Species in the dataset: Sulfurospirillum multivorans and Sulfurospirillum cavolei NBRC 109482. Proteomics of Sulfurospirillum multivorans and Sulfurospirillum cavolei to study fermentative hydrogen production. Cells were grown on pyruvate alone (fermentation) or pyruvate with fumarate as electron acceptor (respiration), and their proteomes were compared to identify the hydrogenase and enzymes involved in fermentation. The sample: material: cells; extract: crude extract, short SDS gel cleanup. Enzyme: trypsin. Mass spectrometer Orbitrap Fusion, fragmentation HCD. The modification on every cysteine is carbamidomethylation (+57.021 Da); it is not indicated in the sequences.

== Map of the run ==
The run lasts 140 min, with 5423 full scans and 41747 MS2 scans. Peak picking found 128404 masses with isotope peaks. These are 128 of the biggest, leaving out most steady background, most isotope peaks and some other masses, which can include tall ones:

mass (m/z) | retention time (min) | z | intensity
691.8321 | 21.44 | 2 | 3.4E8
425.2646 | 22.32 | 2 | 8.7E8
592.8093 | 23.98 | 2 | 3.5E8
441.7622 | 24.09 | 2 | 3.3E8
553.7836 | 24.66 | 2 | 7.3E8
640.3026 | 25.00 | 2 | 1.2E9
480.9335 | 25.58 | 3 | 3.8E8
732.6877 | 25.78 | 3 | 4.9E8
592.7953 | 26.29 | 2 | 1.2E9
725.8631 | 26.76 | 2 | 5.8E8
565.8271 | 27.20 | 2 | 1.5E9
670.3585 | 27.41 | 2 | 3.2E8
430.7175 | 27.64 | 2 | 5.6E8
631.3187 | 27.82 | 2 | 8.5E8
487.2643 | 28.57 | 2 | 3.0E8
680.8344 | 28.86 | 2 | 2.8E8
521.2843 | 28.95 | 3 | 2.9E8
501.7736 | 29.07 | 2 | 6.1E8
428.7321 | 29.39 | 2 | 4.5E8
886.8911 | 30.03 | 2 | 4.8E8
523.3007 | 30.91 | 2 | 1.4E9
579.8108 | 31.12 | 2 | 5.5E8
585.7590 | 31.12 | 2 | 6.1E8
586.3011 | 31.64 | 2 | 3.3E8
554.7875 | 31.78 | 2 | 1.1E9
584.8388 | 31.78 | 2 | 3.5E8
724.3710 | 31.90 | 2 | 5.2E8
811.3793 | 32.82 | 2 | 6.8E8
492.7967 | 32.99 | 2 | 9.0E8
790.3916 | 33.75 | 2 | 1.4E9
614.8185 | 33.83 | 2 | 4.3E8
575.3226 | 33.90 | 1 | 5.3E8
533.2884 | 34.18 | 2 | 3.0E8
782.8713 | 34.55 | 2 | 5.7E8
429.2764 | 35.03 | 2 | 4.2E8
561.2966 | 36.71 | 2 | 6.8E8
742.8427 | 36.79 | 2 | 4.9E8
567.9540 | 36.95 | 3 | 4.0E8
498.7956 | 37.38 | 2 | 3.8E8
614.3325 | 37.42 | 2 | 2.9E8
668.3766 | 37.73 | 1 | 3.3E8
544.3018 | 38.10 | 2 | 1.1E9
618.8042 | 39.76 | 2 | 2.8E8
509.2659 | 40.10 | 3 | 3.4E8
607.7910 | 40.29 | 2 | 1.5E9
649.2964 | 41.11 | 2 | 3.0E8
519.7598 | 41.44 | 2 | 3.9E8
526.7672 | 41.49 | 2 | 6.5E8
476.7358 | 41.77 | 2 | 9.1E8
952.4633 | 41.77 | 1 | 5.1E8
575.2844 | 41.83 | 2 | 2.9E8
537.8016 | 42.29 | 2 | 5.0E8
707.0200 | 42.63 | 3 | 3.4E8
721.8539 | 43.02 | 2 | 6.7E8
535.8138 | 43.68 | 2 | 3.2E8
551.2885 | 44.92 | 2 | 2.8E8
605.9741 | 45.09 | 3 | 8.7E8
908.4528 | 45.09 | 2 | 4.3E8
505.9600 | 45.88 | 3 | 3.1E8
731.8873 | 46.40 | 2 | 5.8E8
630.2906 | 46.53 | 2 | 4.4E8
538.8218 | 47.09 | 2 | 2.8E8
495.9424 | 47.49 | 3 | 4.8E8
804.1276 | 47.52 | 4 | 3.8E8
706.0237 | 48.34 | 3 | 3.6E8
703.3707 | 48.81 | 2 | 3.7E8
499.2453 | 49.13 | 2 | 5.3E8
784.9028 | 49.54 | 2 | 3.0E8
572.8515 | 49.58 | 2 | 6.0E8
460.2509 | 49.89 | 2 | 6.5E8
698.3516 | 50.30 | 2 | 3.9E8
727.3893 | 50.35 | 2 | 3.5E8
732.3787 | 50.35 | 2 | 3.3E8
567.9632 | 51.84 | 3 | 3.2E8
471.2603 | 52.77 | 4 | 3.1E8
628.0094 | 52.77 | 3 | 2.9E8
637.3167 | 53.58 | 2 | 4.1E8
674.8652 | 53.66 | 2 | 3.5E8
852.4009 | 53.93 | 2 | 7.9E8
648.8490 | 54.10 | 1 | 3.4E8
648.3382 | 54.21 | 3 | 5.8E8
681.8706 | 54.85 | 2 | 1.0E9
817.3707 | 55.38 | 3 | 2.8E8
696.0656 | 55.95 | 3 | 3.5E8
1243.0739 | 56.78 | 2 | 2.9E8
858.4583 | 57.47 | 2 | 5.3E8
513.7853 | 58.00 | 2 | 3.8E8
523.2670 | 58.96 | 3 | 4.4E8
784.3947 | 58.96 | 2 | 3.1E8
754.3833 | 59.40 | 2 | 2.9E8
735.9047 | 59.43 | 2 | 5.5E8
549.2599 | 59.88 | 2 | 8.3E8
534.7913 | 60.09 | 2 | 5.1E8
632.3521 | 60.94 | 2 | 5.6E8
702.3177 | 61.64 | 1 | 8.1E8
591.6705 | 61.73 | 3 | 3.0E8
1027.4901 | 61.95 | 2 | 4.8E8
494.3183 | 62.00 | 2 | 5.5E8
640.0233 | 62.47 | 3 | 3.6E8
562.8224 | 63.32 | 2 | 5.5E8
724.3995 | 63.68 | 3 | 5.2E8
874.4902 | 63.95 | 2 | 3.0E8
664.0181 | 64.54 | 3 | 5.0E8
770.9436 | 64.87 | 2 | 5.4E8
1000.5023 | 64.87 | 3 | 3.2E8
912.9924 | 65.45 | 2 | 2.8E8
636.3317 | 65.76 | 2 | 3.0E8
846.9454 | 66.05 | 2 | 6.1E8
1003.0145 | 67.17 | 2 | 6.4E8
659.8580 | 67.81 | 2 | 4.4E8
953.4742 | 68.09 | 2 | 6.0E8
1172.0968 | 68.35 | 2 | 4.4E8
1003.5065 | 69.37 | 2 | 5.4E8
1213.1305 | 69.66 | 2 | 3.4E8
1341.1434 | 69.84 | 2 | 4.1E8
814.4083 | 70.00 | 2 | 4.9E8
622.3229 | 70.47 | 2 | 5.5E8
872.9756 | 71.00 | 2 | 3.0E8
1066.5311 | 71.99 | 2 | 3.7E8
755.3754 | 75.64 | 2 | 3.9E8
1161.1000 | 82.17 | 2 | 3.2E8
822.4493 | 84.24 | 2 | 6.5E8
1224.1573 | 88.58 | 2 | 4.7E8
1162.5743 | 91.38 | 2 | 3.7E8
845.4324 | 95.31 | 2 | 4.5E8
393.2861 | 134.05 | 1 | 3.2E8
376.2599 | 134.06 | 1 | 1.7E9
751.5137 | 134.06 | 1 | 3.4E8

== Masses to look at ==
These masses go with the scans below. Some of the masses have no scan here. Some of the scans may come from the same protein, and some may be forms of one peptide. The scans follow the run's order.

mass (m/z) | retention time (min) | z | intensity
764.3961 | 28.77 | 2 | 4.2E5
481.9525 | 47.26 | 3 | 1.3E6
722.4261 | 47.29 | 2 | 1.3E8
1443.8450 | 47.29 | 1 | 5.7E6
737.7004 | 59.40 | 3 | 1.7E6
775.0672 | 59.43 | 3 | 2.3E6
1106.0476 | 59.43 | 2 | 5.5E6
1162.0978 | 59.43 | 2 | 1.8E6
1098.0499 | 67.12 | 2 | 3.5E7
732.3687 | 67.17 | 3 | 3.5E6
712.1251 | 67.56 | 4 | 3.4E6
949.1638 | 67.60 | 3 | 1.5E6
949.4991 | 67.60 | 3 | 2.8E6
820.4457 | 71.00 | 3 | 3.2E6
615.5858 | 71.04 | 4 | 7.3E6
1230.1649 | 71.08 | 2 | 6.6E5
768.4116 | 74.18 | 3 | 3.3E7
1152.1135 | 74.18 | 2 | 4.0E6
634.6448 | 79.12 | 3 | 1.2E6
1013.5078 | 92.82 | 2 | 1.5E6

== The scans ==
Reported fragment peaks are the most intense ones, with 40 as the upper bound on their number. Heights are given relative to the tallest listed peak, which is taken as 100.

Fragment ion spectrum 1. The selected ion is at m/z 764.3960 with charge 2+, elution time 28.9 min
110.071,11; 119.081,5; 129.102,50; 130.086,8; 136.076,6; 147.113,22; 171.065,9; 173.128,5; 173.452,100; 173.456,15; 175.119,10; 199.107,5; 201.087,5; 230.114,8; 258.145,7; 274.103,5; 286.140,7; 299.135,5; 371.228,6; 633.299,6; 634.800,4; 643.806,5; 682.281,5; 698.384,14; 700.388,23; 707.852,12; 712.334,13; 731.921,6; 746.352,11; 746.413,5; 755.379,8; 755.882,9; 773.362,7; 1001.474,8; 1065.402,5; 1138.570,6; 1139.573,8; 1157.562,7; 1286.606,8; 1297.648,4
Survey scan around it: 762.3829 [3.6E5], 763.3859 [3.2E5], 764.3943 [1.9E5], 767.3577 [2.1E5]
First choice: IKEGVVEHMETQK
Conf.: 99%
Protein: histidine kinase (SMUL_1136, A0AA86E235)
Annotation: 147.11 = y1; 773.36 = y6; 1001.47 = y8; 1157.56 = y10; 1286.61 = y11; 643.81 = y11²⁺; 707.85 = y12²⁺; 371.23 = b3; 129.10 = y1-H2O; 130.09 = y1-NH3; 258.15 = y2-NH3; 634.80 = y11-H2O²⁺; 755.88 = parent-NH3²⁺; 286.14 = internal EGV; 110.07 = imm H

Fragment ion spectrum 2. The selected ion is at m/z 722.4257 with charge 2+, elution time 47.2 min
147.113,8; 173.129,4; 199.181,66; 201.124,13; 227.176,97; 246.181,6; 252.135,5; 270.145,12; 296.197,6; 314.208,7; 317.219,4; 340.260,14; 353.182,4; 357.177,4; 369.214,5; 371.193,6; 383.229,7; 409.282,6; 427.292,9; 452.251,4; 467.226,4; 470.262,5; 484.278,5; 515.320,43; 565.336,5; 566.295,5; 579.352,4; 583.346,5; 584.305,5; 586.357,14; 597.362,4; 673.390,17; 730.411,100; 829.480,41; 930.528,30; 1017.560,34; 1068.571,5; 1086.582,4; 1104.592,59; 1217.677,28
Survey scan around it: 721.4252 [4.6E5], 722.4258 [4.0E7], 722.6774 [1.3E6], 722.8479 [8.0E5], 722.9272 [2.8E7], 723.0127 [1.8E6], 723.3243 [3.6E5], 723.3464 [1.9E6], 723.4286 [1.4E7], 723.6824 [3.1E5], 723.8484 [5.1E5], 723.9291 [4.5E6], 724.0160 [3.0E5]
First choice: LLLSSTVGSAPTAVK
Conf.: 99%
Protein: DNA-directed RNA polymerase subunit alpha (rpoA, A0AA86AP40)
Annotation: 147.11 = y1; 246.18 = y2; 317.22 = y3; 515.32 = y5; 586.36 = y6; 673.39 = y7; 730.41 = y8; 829.48 = y9; 930.53 = y10; 1017.56 = y11; 1104.59 = y12; 1217.68 = y13; 227.18 = b2; 340.26 = b3; 427.29 = b4; 1086.58 = y12-H2O; 409.28 = b4-H2O; 597.36 = b6-H2O; 199.18 = a2; 173.13 = internal LS-CO; 201.12 = internal LS; 252.14 = internal APT-H2O; 270.15 = internal APT; 296.20 = internal LLS-H2O; 314.21 = internal LLS; 357.18 = internal SAPT; 369.21 = internal PTAV

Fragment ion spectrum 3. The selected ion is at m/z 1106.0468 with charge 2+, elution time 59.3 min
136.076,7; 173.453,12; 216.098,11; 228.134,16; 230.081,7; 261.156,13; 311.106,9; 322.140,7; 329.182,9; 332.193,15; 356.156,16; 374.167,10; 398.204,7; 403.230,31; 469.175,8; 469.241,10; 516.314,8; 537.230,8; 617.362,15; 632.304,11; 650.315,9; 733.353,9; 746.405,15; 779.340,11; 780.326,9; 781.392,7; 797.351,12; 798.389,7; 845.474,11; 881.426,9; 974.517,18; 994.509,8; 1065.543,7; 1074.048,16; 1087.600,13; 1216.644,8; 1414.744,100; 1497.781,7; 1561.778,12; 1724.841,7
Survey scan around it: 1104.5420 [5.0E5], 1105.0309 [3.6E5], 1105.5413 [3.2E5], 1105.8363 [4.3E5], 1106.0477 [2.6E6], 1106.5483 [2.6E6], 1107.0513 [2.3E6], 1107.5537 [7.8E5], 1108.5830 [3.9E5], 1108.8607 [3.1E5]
First choice: INTSAYM(+15.99)PTEIEVETIAANK
Conf.: 99%
Protein: DNA-directed RNA polymerase subunit alpha (rpoA, A0AA86AP40)
Annotation: 261.16 = y2; 332.19 = y3; 403.23 = y4; 516.31 = y5; 617.36 = y6; 746.41 = y7; 845.47 = y8; 974.52 = y9; 1087.60 = y10; 1216.64 = y11; 1414.74 = y13; 1561.78 = y14; 781.39 = y14²⁺; 1724.84 = y15; 228.13 = b2; 329.18 = b3; 650.32 = b6; 797.35 = b7; 1497.78 = y14-CH4SO; 398.20 = b4-H2O; 469.24 = b5-H2O; 632.30 = b6-H2O; 733.35 = b7-CH4SO; 779.34 = b7-H2O; 780.33 = b7-NH3; 1074.05 = parent-CH4SO²⁺; 216.10 = internal NT; 311.11 = internal YM(+15.99); 322.14 = internal SAY; 374.17 = internal NTSA; 469.18 = internal SAYM(+15.99); 136.08 = imm Y

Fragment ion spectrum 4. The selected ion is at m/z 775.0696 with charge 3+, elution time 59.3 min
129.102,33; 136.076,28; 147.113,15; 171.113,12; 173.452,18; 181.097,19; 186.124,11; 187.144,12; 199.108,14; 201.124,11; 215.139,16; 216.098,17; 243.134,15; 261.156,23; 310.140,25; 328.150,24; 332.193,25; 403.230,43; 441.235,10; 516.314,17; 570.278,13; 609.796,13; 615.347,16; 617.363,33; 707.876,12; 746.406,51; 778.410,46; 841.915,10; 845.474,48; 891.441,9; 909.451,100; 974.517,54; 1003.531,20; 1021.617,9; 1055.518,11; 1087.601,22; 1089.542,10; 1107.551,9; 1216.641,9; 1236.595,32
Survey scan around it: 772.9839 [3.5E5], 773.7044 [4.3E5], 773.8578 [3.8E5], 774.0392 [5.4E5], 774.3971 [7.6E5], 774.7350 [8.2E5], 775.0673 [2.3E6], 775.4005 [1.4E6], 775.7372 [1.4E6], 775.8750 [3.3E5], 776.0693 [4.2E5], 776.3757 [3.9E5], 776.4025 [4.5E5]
Compared with scan 3, this peptide measures about 112.11 Da heavier. Recurring here: that scan's y4, y5, y6, y7, y8, y9, y10 and y11. Moved by the same mass: that scan's b7 to 909.45 (b8 here).
First choice: KINTSAYMPTEIEVETIAANK
Conf.: 99%
Protein: DNA-directed RNA polymerase subunit alpha (rpoA, A0AA86AP40)
Annotation: 147.11 = y1; 261.16 = y2; 332.19 = y3; 403.23 = y4; 516.31 = y5; 617.36 = y6; 746.41 = y7; 845.47 = y8; 974.52 = y9; 1087.60 = y10; 1216.64 = y11; 707.88 = y13²⁺; 615.35 = b6; 778.41 = b7; 909.45 = b8; 1107.55 = b10; 1236.60 = b11; 129.10 = y1-H2O; 891.44 = b8-H2O; 1089.54 = b10-H2O; 609.80 = b11-H2O²⁺; 171.11 = internal PT-CO; 181.10 = internal PT-H2O; 187.14 = internal TI-CO; 199.11 = internal PT; 215.14 = internal TI; 216.10 = internal NT; 243.13 = internal EI; 310.14 = internal PTE-H2O; 328.15 = internal PTE; 441.24 = internal PTEI; 570.28 = internal PTEIE; 136.08 = imm Y

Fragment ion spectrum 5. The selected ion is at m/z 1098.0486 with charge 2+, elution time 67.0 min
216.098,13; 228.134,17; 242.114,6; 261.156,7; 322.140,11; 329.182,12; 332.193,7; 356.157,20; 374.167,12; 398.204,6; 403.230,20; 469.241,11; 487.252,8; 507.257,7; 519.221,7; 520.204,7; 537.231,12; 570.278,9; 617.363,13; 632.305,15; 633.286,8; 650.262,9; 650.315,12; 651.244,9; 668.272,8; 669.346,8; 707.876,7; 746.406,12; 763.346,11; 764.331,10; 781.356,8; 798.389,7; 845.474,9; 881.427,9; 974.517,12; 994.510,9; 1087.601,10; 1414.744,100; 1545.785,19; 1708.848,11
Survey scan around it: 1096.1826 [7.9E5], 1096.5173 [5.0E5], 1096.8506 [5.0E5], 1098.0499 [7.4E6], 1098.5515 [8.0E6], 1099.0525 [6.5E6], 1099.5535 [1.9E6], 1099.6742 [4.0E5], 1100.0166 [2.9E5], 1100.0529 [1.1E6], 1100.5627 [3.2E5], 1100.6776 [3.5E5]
Compared with scan 3, the neutral mass is about 16.00 Da lighter. Recurring here: scan 3's y3, y4, y6, y7, y8, y9, y10 and y13. Moved by the same mass: scan 3's b7 to 781.36, y14 to 1545.79, y15 to 1708.85.
First choice: INTSAYMPTEIEVETIAANK
Conf.: 99%
Protein: DNA-directed RNA polymerase subunit alpha (rpoA, A0AA86AP40)
Annotation: 261.16 = y2; 332.19 = y3; 403.23 = y4; 617.36 = y6; 746.41 = y7; 845.47 = y8; 974.52 = y9; 1087.60 = y10; 1414.74 = y13; 707.88 = y13²⁺; 1545.79 = y14; 1708.85 = y15; 228.13 = b2; 329.18 = b3; 487.25 = b5; 650.32 = b6; 781.36 = b7; 398.20 = b4-H2O; 469.24 = b5-H2O; 632.31 = b6-H2O; 633.29 = b6-NH3; 763.35 = b7-H2O; 764.33 = b7-NH3; 216.10 = internal NT; 322.14 = internal SAY; 374.17 = internal NTSA; 570.28 = internal PTEIE; 669.35 = internal PTEIEV

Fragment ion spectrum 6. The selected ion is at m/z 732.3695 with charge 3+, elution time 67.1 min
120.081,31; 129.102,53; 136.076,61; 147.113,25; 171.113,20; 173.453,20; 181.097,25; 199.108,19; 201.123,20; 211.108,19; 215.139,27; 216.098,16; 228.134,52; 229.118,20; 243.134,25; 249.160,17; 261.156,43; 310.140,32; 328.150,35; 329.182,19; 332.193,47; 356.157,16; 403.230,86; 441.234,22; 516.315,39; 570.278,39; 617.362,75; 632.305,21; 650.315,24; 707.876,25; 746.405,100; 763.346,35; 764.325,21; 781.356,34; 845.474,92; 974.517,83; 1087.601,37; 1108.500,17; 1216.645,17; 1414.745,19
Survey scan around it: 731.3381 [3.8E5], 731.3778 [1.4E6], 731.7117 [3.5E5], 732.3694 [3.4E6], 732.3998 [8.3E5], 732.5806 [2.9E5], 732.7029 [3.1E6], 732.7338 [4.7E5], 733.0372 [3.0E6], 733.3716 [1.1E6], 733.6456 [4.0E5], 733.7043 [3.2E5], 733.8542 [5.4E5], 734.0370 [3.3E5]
The same neutral mass as scan 5, in a different charge state and at about the same time. The peaks in common include that scan's y4, y6, y7, y8, y9, y10, y13 and y13²⁺.
First choice: INTSAYMPTEIEVETIAANK
Conf.: 99%
Protein: DNA-directed RNA polymerase subunit alpha (rpoA, A0AA86AP40)
Annotation: 147.11 = y1; 261.16 = y2; 332.19 = y3; 403.23 = y4; 516.32 = y5; 617.36 = y6; 746.41 = y7; 845.47 = y8; 974.52 = y9; 1087.60 = y10; 1216.65 = y11; 1414.75 = y13; 707.88 = y13²⁺; 228.13 = b2; 329.18 = b3; 650.32 = b6; 781.36 = b7; 1108.50 = b10; 129.10 = y1-H2O; 211.11 = b2-NH3; 632.31 = b6-H2O; 763.35 = b7-H2O; 764.33 = b7-NH3; 171.11 = internal PT-CO; 181.10 = internal PT-H2O; 199.11 = internal PT; 201.12 = internal EV-CO; 215.14 = internal TI; 216.10 = internal NT; 229.12 = internal EV; 243.13 = internal EI; 310.14 = internal PTE-H2O; 328.15 = internal PTE; 441.23 = internal PTEI; 570.28 = internal PTEIE; 136.08 = imm Y

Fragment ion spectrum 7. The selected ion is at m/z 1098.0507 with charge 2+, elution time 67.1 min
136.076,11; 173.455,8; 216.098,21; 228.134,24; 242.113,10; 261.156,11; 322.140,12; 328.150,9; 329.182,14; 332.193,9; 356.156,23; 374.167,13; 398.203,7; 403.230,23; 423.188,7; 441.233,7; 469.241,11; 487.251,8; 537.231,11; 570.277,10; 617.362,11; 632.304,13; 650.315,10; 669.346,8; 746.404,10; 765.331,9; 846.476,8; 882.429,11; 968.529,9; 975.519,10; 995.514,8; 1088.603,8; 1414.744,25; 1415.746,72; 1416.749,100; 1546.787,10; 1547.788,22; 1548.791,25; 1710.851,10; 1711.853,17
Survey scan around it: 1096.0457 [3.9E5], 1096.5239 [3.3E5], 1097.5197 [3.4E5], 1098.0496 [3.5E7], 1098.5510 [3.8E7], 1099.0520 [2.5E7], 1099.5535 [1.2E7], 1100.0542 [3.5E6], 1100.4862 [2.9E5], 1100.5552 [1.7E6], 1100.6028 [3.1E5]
Same neutral mass as scan 6, at another charge and at about the same time. The peaks in common include that scan's b3, b6, y2, y3, y4, y6, y7 and y13.
First choice: INTSAYMPTEIEVETIAANK
Conf.: 99%
Protein: DNA-directed RNA polymerase subunit alpha (rpoA, A0AA86AP40)
Annotation: 261.16 = y2; 332.19 = y3; 403.23 = y4; 617.36 = y6; 746.40 = y7; 1414.74 = y13; 228.13 = b2; 329.18 = b3; 487.25 = b5; 650.32 = b6; 398.20 = b4-H2O; 469.24 = b5-H2O; 632.30 = b6-H2O; 322.14 = internal SAY; 328.15 = internal PTE; 374.17 = internal NTSA; 423.19 = internal TSAY; 441.23 = internal PTEI; 570.28 = internal PTEIE; 669.35 = internal PTEIEV; 136.08 = imm Y

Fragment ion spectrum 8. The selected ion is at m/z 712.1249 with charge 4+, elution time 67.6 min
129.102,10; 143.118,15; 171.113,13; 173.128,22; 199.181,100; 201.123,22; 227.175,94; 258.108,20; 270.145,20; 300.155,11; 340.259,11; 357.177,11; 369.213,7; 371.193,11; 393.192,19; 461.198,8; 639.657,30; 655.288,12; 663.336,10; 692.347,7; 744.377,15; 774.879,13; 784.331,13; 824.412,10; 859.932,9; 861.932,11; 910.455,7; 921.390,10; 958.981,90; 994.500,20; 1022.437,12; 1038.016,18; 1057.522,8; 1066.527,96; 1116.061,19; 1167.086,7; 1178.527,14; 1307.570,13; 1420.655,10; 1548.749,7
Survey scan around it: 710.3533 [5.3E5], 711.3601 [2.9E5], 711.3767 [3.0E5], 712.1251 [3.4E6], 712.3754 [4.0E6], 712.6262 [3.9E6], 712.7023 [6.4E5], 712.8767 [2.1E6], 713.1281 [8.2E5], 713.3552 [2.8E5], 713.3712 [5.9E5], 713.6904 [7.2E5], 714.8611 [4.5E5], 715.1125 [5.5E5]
Compared with scan 2, this peptide measures about 1401.63 Da heavier. Shared peaks include that scan's b2 and b3. Shifted by that mass: scan 2's y1 to 1548.75 (y13 here).
First choice: LLLSSTVGSAPTAVKIEGVTHEFDSMR
Conf.: 99%
Protein: DNA-directed RNA polymerase subunit alpha (rpoA, A0AA86AP40)
Annotation: 393.19 = y3; 655.29 = y5; 784.33 = y6; 921.39 = y7; 461.20 = y7²⁺; 1022.44 = y8; 1178.53 = y10; 1307.57 = y11; 1420.66 = y12; 1548.75 = y13; 774.88 = y13²⁺; 824.41 = y14²⁺; 859.93 = y15²⁺; 910.46 = y16²⁺; 958.98 = y17²⁺; 639.66 = y17³⁺; 994.50 = y18²⁺; 663.34 = y18³⁺; 1038.02 = y19²⁺; 692.35 = y19³⁺; 1066.53 = y20²⁺; 1116.06 = y21²⁺; 744.38 = y21³⁺; 227.18 = b2; 340.26 = b3; 1057.52 = y20-H2O²⁺; 199.18 = a2; 143.12 = internal AV-CO; 171.11 = internal AV; 173.13 = internal LS-CO; 201.12 = internal LS; 270.15 = internal APT; 300.16 = internal IEG; 357.18 = internal SAPT; 369.21 = internal PTAV

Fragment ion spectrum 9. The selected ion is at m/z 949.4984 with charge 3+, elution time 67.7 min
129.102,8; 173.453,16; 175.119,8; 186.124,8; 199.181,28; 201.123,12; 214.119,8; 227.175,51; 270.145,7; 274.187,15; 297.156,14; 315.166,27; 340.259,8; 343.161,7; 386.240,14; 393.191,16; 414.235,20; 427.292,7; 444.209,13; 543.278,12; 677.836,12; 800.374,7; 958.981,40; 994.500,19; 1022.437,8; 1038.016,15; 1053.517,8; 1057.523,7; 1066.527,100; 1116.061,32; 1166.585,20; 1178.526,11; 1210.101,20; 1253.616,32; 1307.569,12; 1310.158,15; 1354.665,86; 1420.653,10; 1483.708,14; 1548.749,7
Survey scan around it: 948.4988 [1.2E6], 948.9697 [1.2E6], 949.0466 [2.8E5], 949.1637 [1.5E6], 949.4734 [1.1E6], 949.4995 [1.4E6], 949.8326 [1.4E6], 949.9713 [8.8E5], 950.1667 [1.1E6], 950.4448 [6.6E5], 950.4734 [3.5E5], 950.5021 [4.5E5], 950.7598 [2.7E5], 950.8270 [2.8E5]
First choice: LLLSSTVGSAPTAVKIEGVTHEFDSMR isolated at M+1
Conf.: 99%
Protein: DNA-directed RNA polymerase subunit alpha (rpoA, A0AA86AP40)
Annotation: 175.12 = y1; 393.19 = y3; 1022.44 = y8; 1178.53 = y10; 1307.57 = y11; 1420.65 = y12; 1548.75 = y13; 958.98 = y17²⁺; 994.50 = y18²⁺; 1038.02 = y19²⁺; 1066.53 = y20²⁺; 1116.06 = y21²⁺; 1166.59 = y22²⁺; 1210.10 = y23²⁺; 1253.62 = y24²⁺; 1310.16 = y25²⁺; 227.18 = b2; 340.26 = b3; 427.29 = b4; 1057.52 = y20-H2O²⁺; 199.18 = a2; 201.12 = internal LS; 270.15 = internal APT; 315.17 = internal VGSA

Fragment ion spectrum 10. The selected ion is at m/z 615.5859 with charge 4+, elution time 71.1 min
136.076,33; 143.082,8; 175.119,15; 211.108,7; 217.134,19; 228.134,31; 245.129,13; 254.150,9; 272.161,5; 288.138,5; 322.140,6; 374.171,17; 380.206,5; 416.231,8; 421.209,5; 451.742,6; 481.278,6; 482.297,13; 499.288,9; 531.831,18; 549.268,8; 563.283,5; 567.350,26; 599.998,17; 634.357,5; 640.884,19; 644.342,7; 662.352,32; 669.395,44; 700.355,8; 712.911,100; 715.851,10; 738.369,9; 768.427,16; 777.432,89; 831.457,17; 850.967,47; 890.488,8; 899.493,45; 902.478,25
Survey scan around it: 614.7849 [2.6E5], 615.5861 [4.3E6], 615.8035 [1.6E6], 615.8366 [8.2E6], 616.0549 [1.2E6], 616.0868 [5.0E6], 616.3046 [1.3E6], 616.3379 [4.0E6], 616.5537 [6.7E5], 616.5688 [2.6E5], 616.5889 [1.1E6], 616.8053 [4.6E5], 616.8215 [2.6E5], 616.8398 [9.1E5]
First choice: VQISAYPFESGFAVTLAHPLRR
Conf.: 99%
Protein: DNA-directed RNA polymerase subunit alpha (rpoA, A0AA86AP40)
Annotation: 175.12 = y1; 482.30 = y8²⁺; 531.83 = y9²⁺; 567.35 = y10²⁺; 640.88 = y11²⁺; 669.40 = y12²⁺; 712.91 = y13²⁺; 777.43 = y14²⁺; 850.97 = y15²⁺; 899.49 = y16²⁺; 600.00 = y16³⁺; 228.13 = b2; 499.29 = b5; 662.35 = b6; 768.43 = y14-H2O²⁺; 890.49 = y16-H2O²⁺; 211.11 = b2-NH3; 481.28 = b5-H2O; 644.34 = b6-H2O; 634.36 = a6; 217.13 = internal PF-CO; 245.13 = internal PF; 254.15 = internal ISA-H2O; 272.16 = internal ISA; 322.14 = internal SAY; 374.17 = internal PFE; 136.08 = imm Y

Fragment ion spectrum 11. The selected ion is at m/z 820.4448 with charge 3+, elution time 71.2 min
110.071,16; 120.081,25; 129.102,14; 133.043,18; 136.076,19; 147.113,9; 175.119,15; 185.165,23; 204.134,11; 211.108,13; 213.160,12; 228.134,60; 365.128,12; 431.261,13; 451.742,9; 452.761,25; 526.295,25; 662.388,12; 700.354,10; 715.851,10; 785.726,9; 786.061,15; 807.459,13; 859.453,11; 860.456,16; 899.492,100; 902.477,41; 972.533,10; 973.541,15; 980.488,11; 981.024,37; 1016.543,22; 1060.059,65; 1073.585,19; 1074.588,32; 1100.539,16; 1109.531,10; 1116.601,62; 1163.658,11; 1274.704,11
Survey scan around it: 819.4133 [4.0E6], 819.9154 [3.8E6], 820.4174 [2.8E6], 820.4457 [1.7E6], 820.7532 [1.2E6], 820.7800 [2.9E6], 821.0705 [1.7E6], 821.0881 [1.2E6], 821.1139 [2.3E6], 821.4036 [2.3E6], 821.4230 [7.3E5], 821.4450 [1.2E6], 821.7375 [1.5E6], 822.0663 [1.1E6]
Same neutral mass as scan 10, in a different charge state and at about the same time. Recurring here: scan 10's b2, y1 and y16²⁺.
First choice: VQISAYPFESGFAVTLAHPLRR
Conf.: 90%
Protein: DNA-directed RNA polymerase subunit alpha (rpoA, A0AA86AP40)
Annotation: 175.12 = y1; 899.49 = y16²⁺; 981.02 = y17²⁺; 1016.54 = y18²⁺; 1060.06 = y19²⁺; 1116.60 = y20²⁺; 228.13 = b2; 211.11 = b2-NH3; 110.07 = imm H; 120.08 = imm F; 136.08 = imm Y
Probably mixed in: FGCSLTIDDVVNLGK, 2+, precursor 819.41. Ions: 147.11 = y1; 204.13 = y2; 365.13 = b3; 431.26 = y4; 859.45 = y8; 972.53 = y9; 1073.59 = y10

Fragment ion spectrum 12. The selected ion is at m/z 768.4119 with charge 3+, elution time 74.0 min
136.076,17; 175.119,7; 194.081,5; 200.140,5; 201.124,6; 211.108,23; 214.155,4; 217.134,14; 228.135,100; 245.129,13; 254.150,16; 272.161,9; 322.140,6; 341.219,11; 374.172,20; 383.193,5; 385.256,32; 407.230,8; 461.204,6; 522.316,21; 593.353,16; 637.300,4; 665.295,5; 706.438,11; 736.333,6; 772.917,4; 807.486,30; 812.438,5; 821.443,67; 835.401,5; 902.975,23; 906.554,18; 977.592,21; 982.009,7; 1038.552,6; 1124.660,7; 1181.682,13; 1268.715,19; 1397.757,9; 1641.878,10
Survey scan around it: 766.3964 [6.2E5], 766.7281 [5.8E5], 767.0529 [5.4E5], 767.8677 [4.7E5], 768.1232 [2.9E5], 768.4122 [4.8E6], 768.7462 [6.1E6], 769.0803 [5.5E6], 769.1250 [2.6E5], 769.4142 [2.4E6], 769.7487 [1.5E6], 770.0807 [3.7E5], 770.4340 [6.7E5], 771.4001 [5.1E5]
Compared with scan 11, the neutral mass is about 156.10 Da lighter. Shared peaks include scan 11's b2 and y1. Shifted by that mass, divided by the ion's charge: scan 11's y16²⁺ to 821.44 (y15²⁺ here), y17²⁺ to 902.98 (y16²⁺ here), y19²⁺ to 982.01 (y18²⁺ here), y20²⁺ to 1038.55 (y19²⁺ here).
First choice: VQISAYPFESGFAVTLAHPLR
Conf.: 99%
Protein: DNA-directed RNA polymerase subunit alpha (rpoA, A0AA86AP40)
Annotation: 175.12 = y1; 385.26 = y3; 522.32 = y4; 593.35 = y5; 706.44 = y6; 807.49 = y7; 906.55 = y8; 977.59 = y9; 1124.66 = y10; 1181.68 = y11; 1268.72 = y12; 1397.76 = y13; 772.92 = y14²⁺; 1641.88 = y15; 821.44 = y15²⁺; 902.98 = y16²⁺; 982.01 = y18²⁺; 1038.55 = y19²⁺; 228.14 = b2; 341.22 = b3; 812.44 = y15-H2O²⁺; 211.11 = b2-NH3; 200.14 = a2; 201.12 = internal IS; 217.13 = internal PF-CO; 245.13 = internal PF; 254.15 = internal ISA-H2O; 272.16 = internal ISA; 322.14 = internal SAY; 374.17 = internal PFE; 461.20 = internal PFES; 665.30 = internal PFESGF; 136.08 = imm Y

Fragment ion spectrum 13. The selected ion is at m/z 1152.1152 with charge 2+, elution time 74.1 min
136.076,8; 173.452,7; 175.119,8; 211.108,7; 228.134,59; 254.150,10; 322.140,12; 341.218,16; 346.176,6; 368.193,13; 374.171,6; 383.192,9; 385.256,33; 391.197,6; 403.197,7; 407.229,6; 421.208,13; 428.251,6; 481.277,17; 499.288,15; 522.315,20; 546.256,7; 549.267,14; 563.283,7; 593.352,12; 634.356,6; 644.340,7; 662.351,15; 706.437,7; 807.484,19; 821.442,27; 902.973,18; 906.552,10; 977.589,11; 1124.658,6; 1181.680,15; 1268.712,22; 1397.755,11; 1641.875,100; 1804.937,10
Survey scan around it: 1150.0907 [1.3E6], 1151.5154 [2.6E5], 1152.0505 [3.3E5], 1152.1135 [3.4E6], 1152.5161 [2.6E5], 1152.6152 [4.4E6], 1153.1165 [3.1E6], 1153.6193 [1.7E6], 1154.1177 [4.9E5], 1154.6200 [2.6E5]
Same neutral mass as scan 12, in a different charge state and at about the same time. The peaks in common include that scan's y9, y10, y11, y12, y13, y15, y15²⁺ and y16²⁺.
First choice: VQISAYPFESGFAVTLAHPLR
Conf.: 99%
Protein: DNA-directed RNA polymerase subunit alpha (rpoA, A0AA86AP40)
Annotation: 175.12 = y1; 385.26 = y3; 522.32 = y4; 593.35 = y5; 706.44 = y6; 807.48 = y7; 906.55 = y8; 977.59 = y9; 1124.66 = y10; 1181.68 = y11; 1268.71 = y12; 1397.76 = y13; 1641.88 = y15; 821.44 = y15²⁺; 1804.94 = y16; 902.97 = y16²⁺; 228.13 = b2; 341.22 = b3; 428.25 = b4; 499.29 = b5; 662.35 = b6; 211.11 = b2-NH3; 481.28 = b5-H2O; 644.34 = b6-H2O; 634.36 = a6; 322.14 = internal SAY; 374.17 = internal PFE; 136.08 = imm Y

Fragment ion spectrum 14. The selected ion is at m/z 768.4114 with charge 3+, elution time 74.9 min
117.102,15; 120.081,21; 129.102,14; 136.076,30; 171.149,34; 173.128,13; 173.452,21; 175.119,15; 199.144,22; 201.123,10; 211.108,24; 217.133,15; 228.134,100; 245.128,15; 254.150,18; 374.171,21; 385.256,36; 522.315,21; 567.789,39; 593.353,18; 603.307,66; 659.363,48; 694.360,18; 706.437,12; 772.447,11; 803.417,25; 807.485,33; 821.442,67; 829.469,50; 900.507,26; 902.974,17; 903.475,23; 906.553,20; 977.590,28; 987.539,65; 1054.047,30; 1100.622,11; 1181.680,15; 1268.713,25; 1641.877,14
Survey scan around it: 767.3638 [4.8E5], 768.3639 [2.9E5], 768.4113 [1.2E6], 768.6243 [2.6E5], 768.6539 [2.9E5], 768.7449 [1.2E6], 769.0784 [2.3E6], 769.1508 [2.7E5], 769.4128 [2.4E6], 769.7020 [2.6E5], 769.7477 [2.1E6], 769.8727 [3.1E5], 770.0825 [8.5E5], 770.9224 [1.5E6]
Same precursor as scan 12. Shared peaks include that scan's y7, y8, y9, y11, y12, y15, y15²⁺ and y16²⁺.
First choice: VQISAYPFESGFAVTLAHPLR
Conf.: 99%
Protein: DNA-directed RNA polymerase subunit alpha (rpoA, A0AA86AP40)
Annotation: 175.12 = y1; 385.26 = y3; 522.32 = y4; 593.35 = y5; 706.44 = y6; 807.49 = y7; 906.55 = y8; 977.59 = y9; 1181.68 = y11; 1268.71 = y12; 1641.88 = y15; 821.44 = y15²⁺; 902.97 = y16²⁺; 228.13 = b2; 211.11 = b2-NH3; 173.13 = internal IS-CO; 201.12 = internal IS; 217.13 = internal PF-CO; 245.13 = internal PF; 374.17 = internal PFE; 120.08 = imm F; 136.08 = imm Y; 903.48 = y16²⁺ M+1

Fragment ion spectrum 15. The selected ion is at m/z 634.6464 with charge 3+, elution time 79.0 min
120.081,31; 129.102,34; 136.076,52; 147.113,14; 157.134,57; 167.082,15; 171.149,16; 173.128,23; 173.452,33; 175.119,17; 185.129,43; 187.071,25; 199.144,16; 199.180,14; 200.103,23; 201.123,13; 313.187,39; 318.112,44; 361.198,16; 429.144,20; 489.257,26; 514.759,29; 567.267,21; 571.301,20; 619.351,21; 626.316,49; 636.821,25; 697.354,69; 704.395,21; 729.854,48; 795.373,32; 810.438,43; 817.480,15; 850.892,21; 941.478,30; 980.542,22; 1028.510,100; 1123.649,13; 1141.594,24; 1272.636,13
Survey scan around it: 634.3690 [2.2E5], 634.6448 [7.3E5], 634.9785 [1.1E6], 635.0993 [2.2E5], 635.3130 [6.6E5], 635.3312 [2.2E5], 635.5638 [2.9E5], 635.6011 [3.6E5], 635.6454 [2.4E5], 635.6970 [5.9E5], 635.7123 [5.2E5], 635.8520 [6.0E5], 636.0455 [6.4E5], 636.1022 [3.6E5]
First choice: LAQMGEMISMIAHQWR
Conf.: 99%
Protein: histidine kinase (SMUL_1136, A0AA86E235)
Annotation: 175.12 = y1; 361.20 = y2; 489.26 = y3; 626.32 = y4; 697.35 = y5; 810.44 = y6; 941.48 = y7; 1028.51 = y8; 514.76 = y8²⁺; 1141.59 = y9; 571.30 = y9²⁺; 1272.64 = y10; 636.82 = y10²⁺; 729.85 = y12²⁺; 795.37 = y13²⁺; 185.13 = b2; 313.19 = b3; 850.89 = y14-NH3²⁺; 157.13 = a2; 173.13 = internal IS-CO; 187.07 = internal GE; 200.10 = internal AQ; 201.12 = internal IS; 318.11 = internal MGE

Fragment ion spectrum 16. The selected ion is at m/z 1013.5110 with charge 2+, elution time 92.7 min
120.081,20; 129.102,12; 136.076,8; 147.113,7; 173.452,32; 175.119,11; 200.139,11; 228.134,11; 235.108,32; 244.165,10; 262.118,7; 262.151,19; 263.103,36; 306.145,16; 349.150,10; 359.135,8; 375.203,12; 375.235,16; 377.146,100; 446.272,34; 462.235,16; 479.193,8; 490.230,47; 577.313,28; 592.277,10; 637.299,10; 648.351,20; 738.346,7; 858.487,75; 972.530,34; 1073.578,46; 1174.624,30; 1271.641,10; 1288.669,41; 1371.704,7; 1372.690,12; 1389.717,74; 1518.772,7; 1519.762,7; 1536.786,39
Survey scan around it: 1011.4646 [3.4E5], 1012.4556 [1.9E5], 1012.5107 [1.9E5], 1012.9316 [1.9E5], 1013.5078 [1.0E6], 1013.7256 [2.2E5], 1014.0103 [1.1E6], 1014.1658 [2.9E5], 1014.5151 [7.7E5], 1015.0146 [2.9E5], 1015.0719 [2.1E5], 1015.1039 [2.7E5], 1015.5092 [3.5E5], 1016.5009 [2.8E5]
First choice: DFNLFTNTTNPLAMALSR
Conf.: 99%
Protein: histidine kinase (SMUL_1136, A0AA86E235)
Annotation: 175.12 = y1; 262.15 = y2; 375.24 = y3; 446.27 = y4; 577.31 = y5; 648.35 = y6; 858.49 = y8; 972.53 = y9; 1073.58 = y10; 1174.62 = y11; 1288.67 = y12; 1389.72 = y13; 1536.79 = y14; 263.10 = b2; 377.15 = b3; 490.23 = b4; 637.30 = b5; 738.35 = b6; 1271.64 = y12-NH3; 1371.70 = y13-H2O; 1372.69 = y13-NH3; 1518.77 = y14-H2O; 1519.76 = y14-NH3; 359.14 = b3-H2O; 235.11 = a2; 349.15 = a3; 462.24 = a4; 200.14 = internal NL-CO; 228.13 = internal NL; 262.12 = internal FN; 375.20 = internal FNL; 120.08 = imm F

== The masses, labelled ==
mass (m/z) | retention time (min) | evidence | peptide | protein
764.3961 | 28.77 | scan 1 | IKEGVVEHMETQK | histidine kinase (A0AA86E235)
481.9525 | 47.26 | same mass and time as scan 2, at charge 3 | LLLSSTVGSAPTAVK | rpoA
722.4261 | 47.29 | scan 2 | LLLSSTVGSAPTAVK | rpoA
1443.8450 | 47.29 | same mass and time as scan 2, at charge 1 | LLLSSTVGSAPTAVK | rpoA
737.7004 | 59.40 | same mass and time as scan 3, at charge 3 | INTSAYM(+15.99)PTEIEVETIAANK | rpoA
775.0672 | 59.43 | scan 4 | KINTSAYMPTEIEVETIAANK | rpoA
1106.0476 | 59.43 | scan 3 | INTSAYM(+15.99)PTEIEVETIAANK | rpoA
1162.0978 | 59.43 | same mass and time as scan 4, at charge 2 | KINTSAYMPTEIEVETIAANK | rpoA
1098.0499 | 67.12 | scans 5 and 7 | INTSAYMPTEIEVETIAANK | rpoA
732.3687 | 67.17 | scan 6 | INTSAYMPTEIEVETIAANK | rpoA
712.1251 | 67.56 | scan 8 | LLLSSTVGSAPTAVKIEGVTHEFDSMR | rpoA
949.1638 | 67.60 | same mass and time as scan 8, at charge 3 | LLLSSTVGSAPTAVKIEGVTHEFDSMR | rpoA
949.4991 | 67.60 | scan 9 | LLLSSTVGSAPTAVKIEGVTHEFDSMR isolated at M+1 | rpoA
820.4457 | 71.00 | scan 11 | VQISAYPFESGFAVTLAHPLRR | rpoA
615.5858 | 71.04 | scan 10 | VQISAYPFESGFAVTLAHPLRR | rpoA
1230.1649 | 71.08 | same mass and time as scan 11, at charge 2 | VQISAYPFESGFAVTLAHPLRR | rpoA
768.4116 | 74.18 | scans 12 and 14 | VQISAYPFESGFAVTLAHPLR | rpoA
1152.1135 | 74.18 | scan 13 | VQISAYPFESGFAVTLAHPLR | rpoA
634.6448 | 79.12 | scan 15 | LAQMGEMISMIAHQWR | histidine kinase (A0AA86E235)
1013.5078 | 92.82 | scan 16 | DFNLFTNTTNPLAMALSR | histidine kinase (A0AA86E235)

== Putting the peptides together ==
- Scans 1, 15 and 16: 3 peptides of histidine kinase (SMUL_1136, A0AA86E235). These scans cover residues 309-326, 467-479 and 487-502 of its 724 residues.
- Scans 2, 3, 4, 5, 6, 7, 8, 9, 10, 11, 12, 13 and 14: 6 peptides of DNA-directed RNA polymerase subunit alpha (rpoA, A0AA86AP40). These scans cover residues 3-72 of its 337 residues.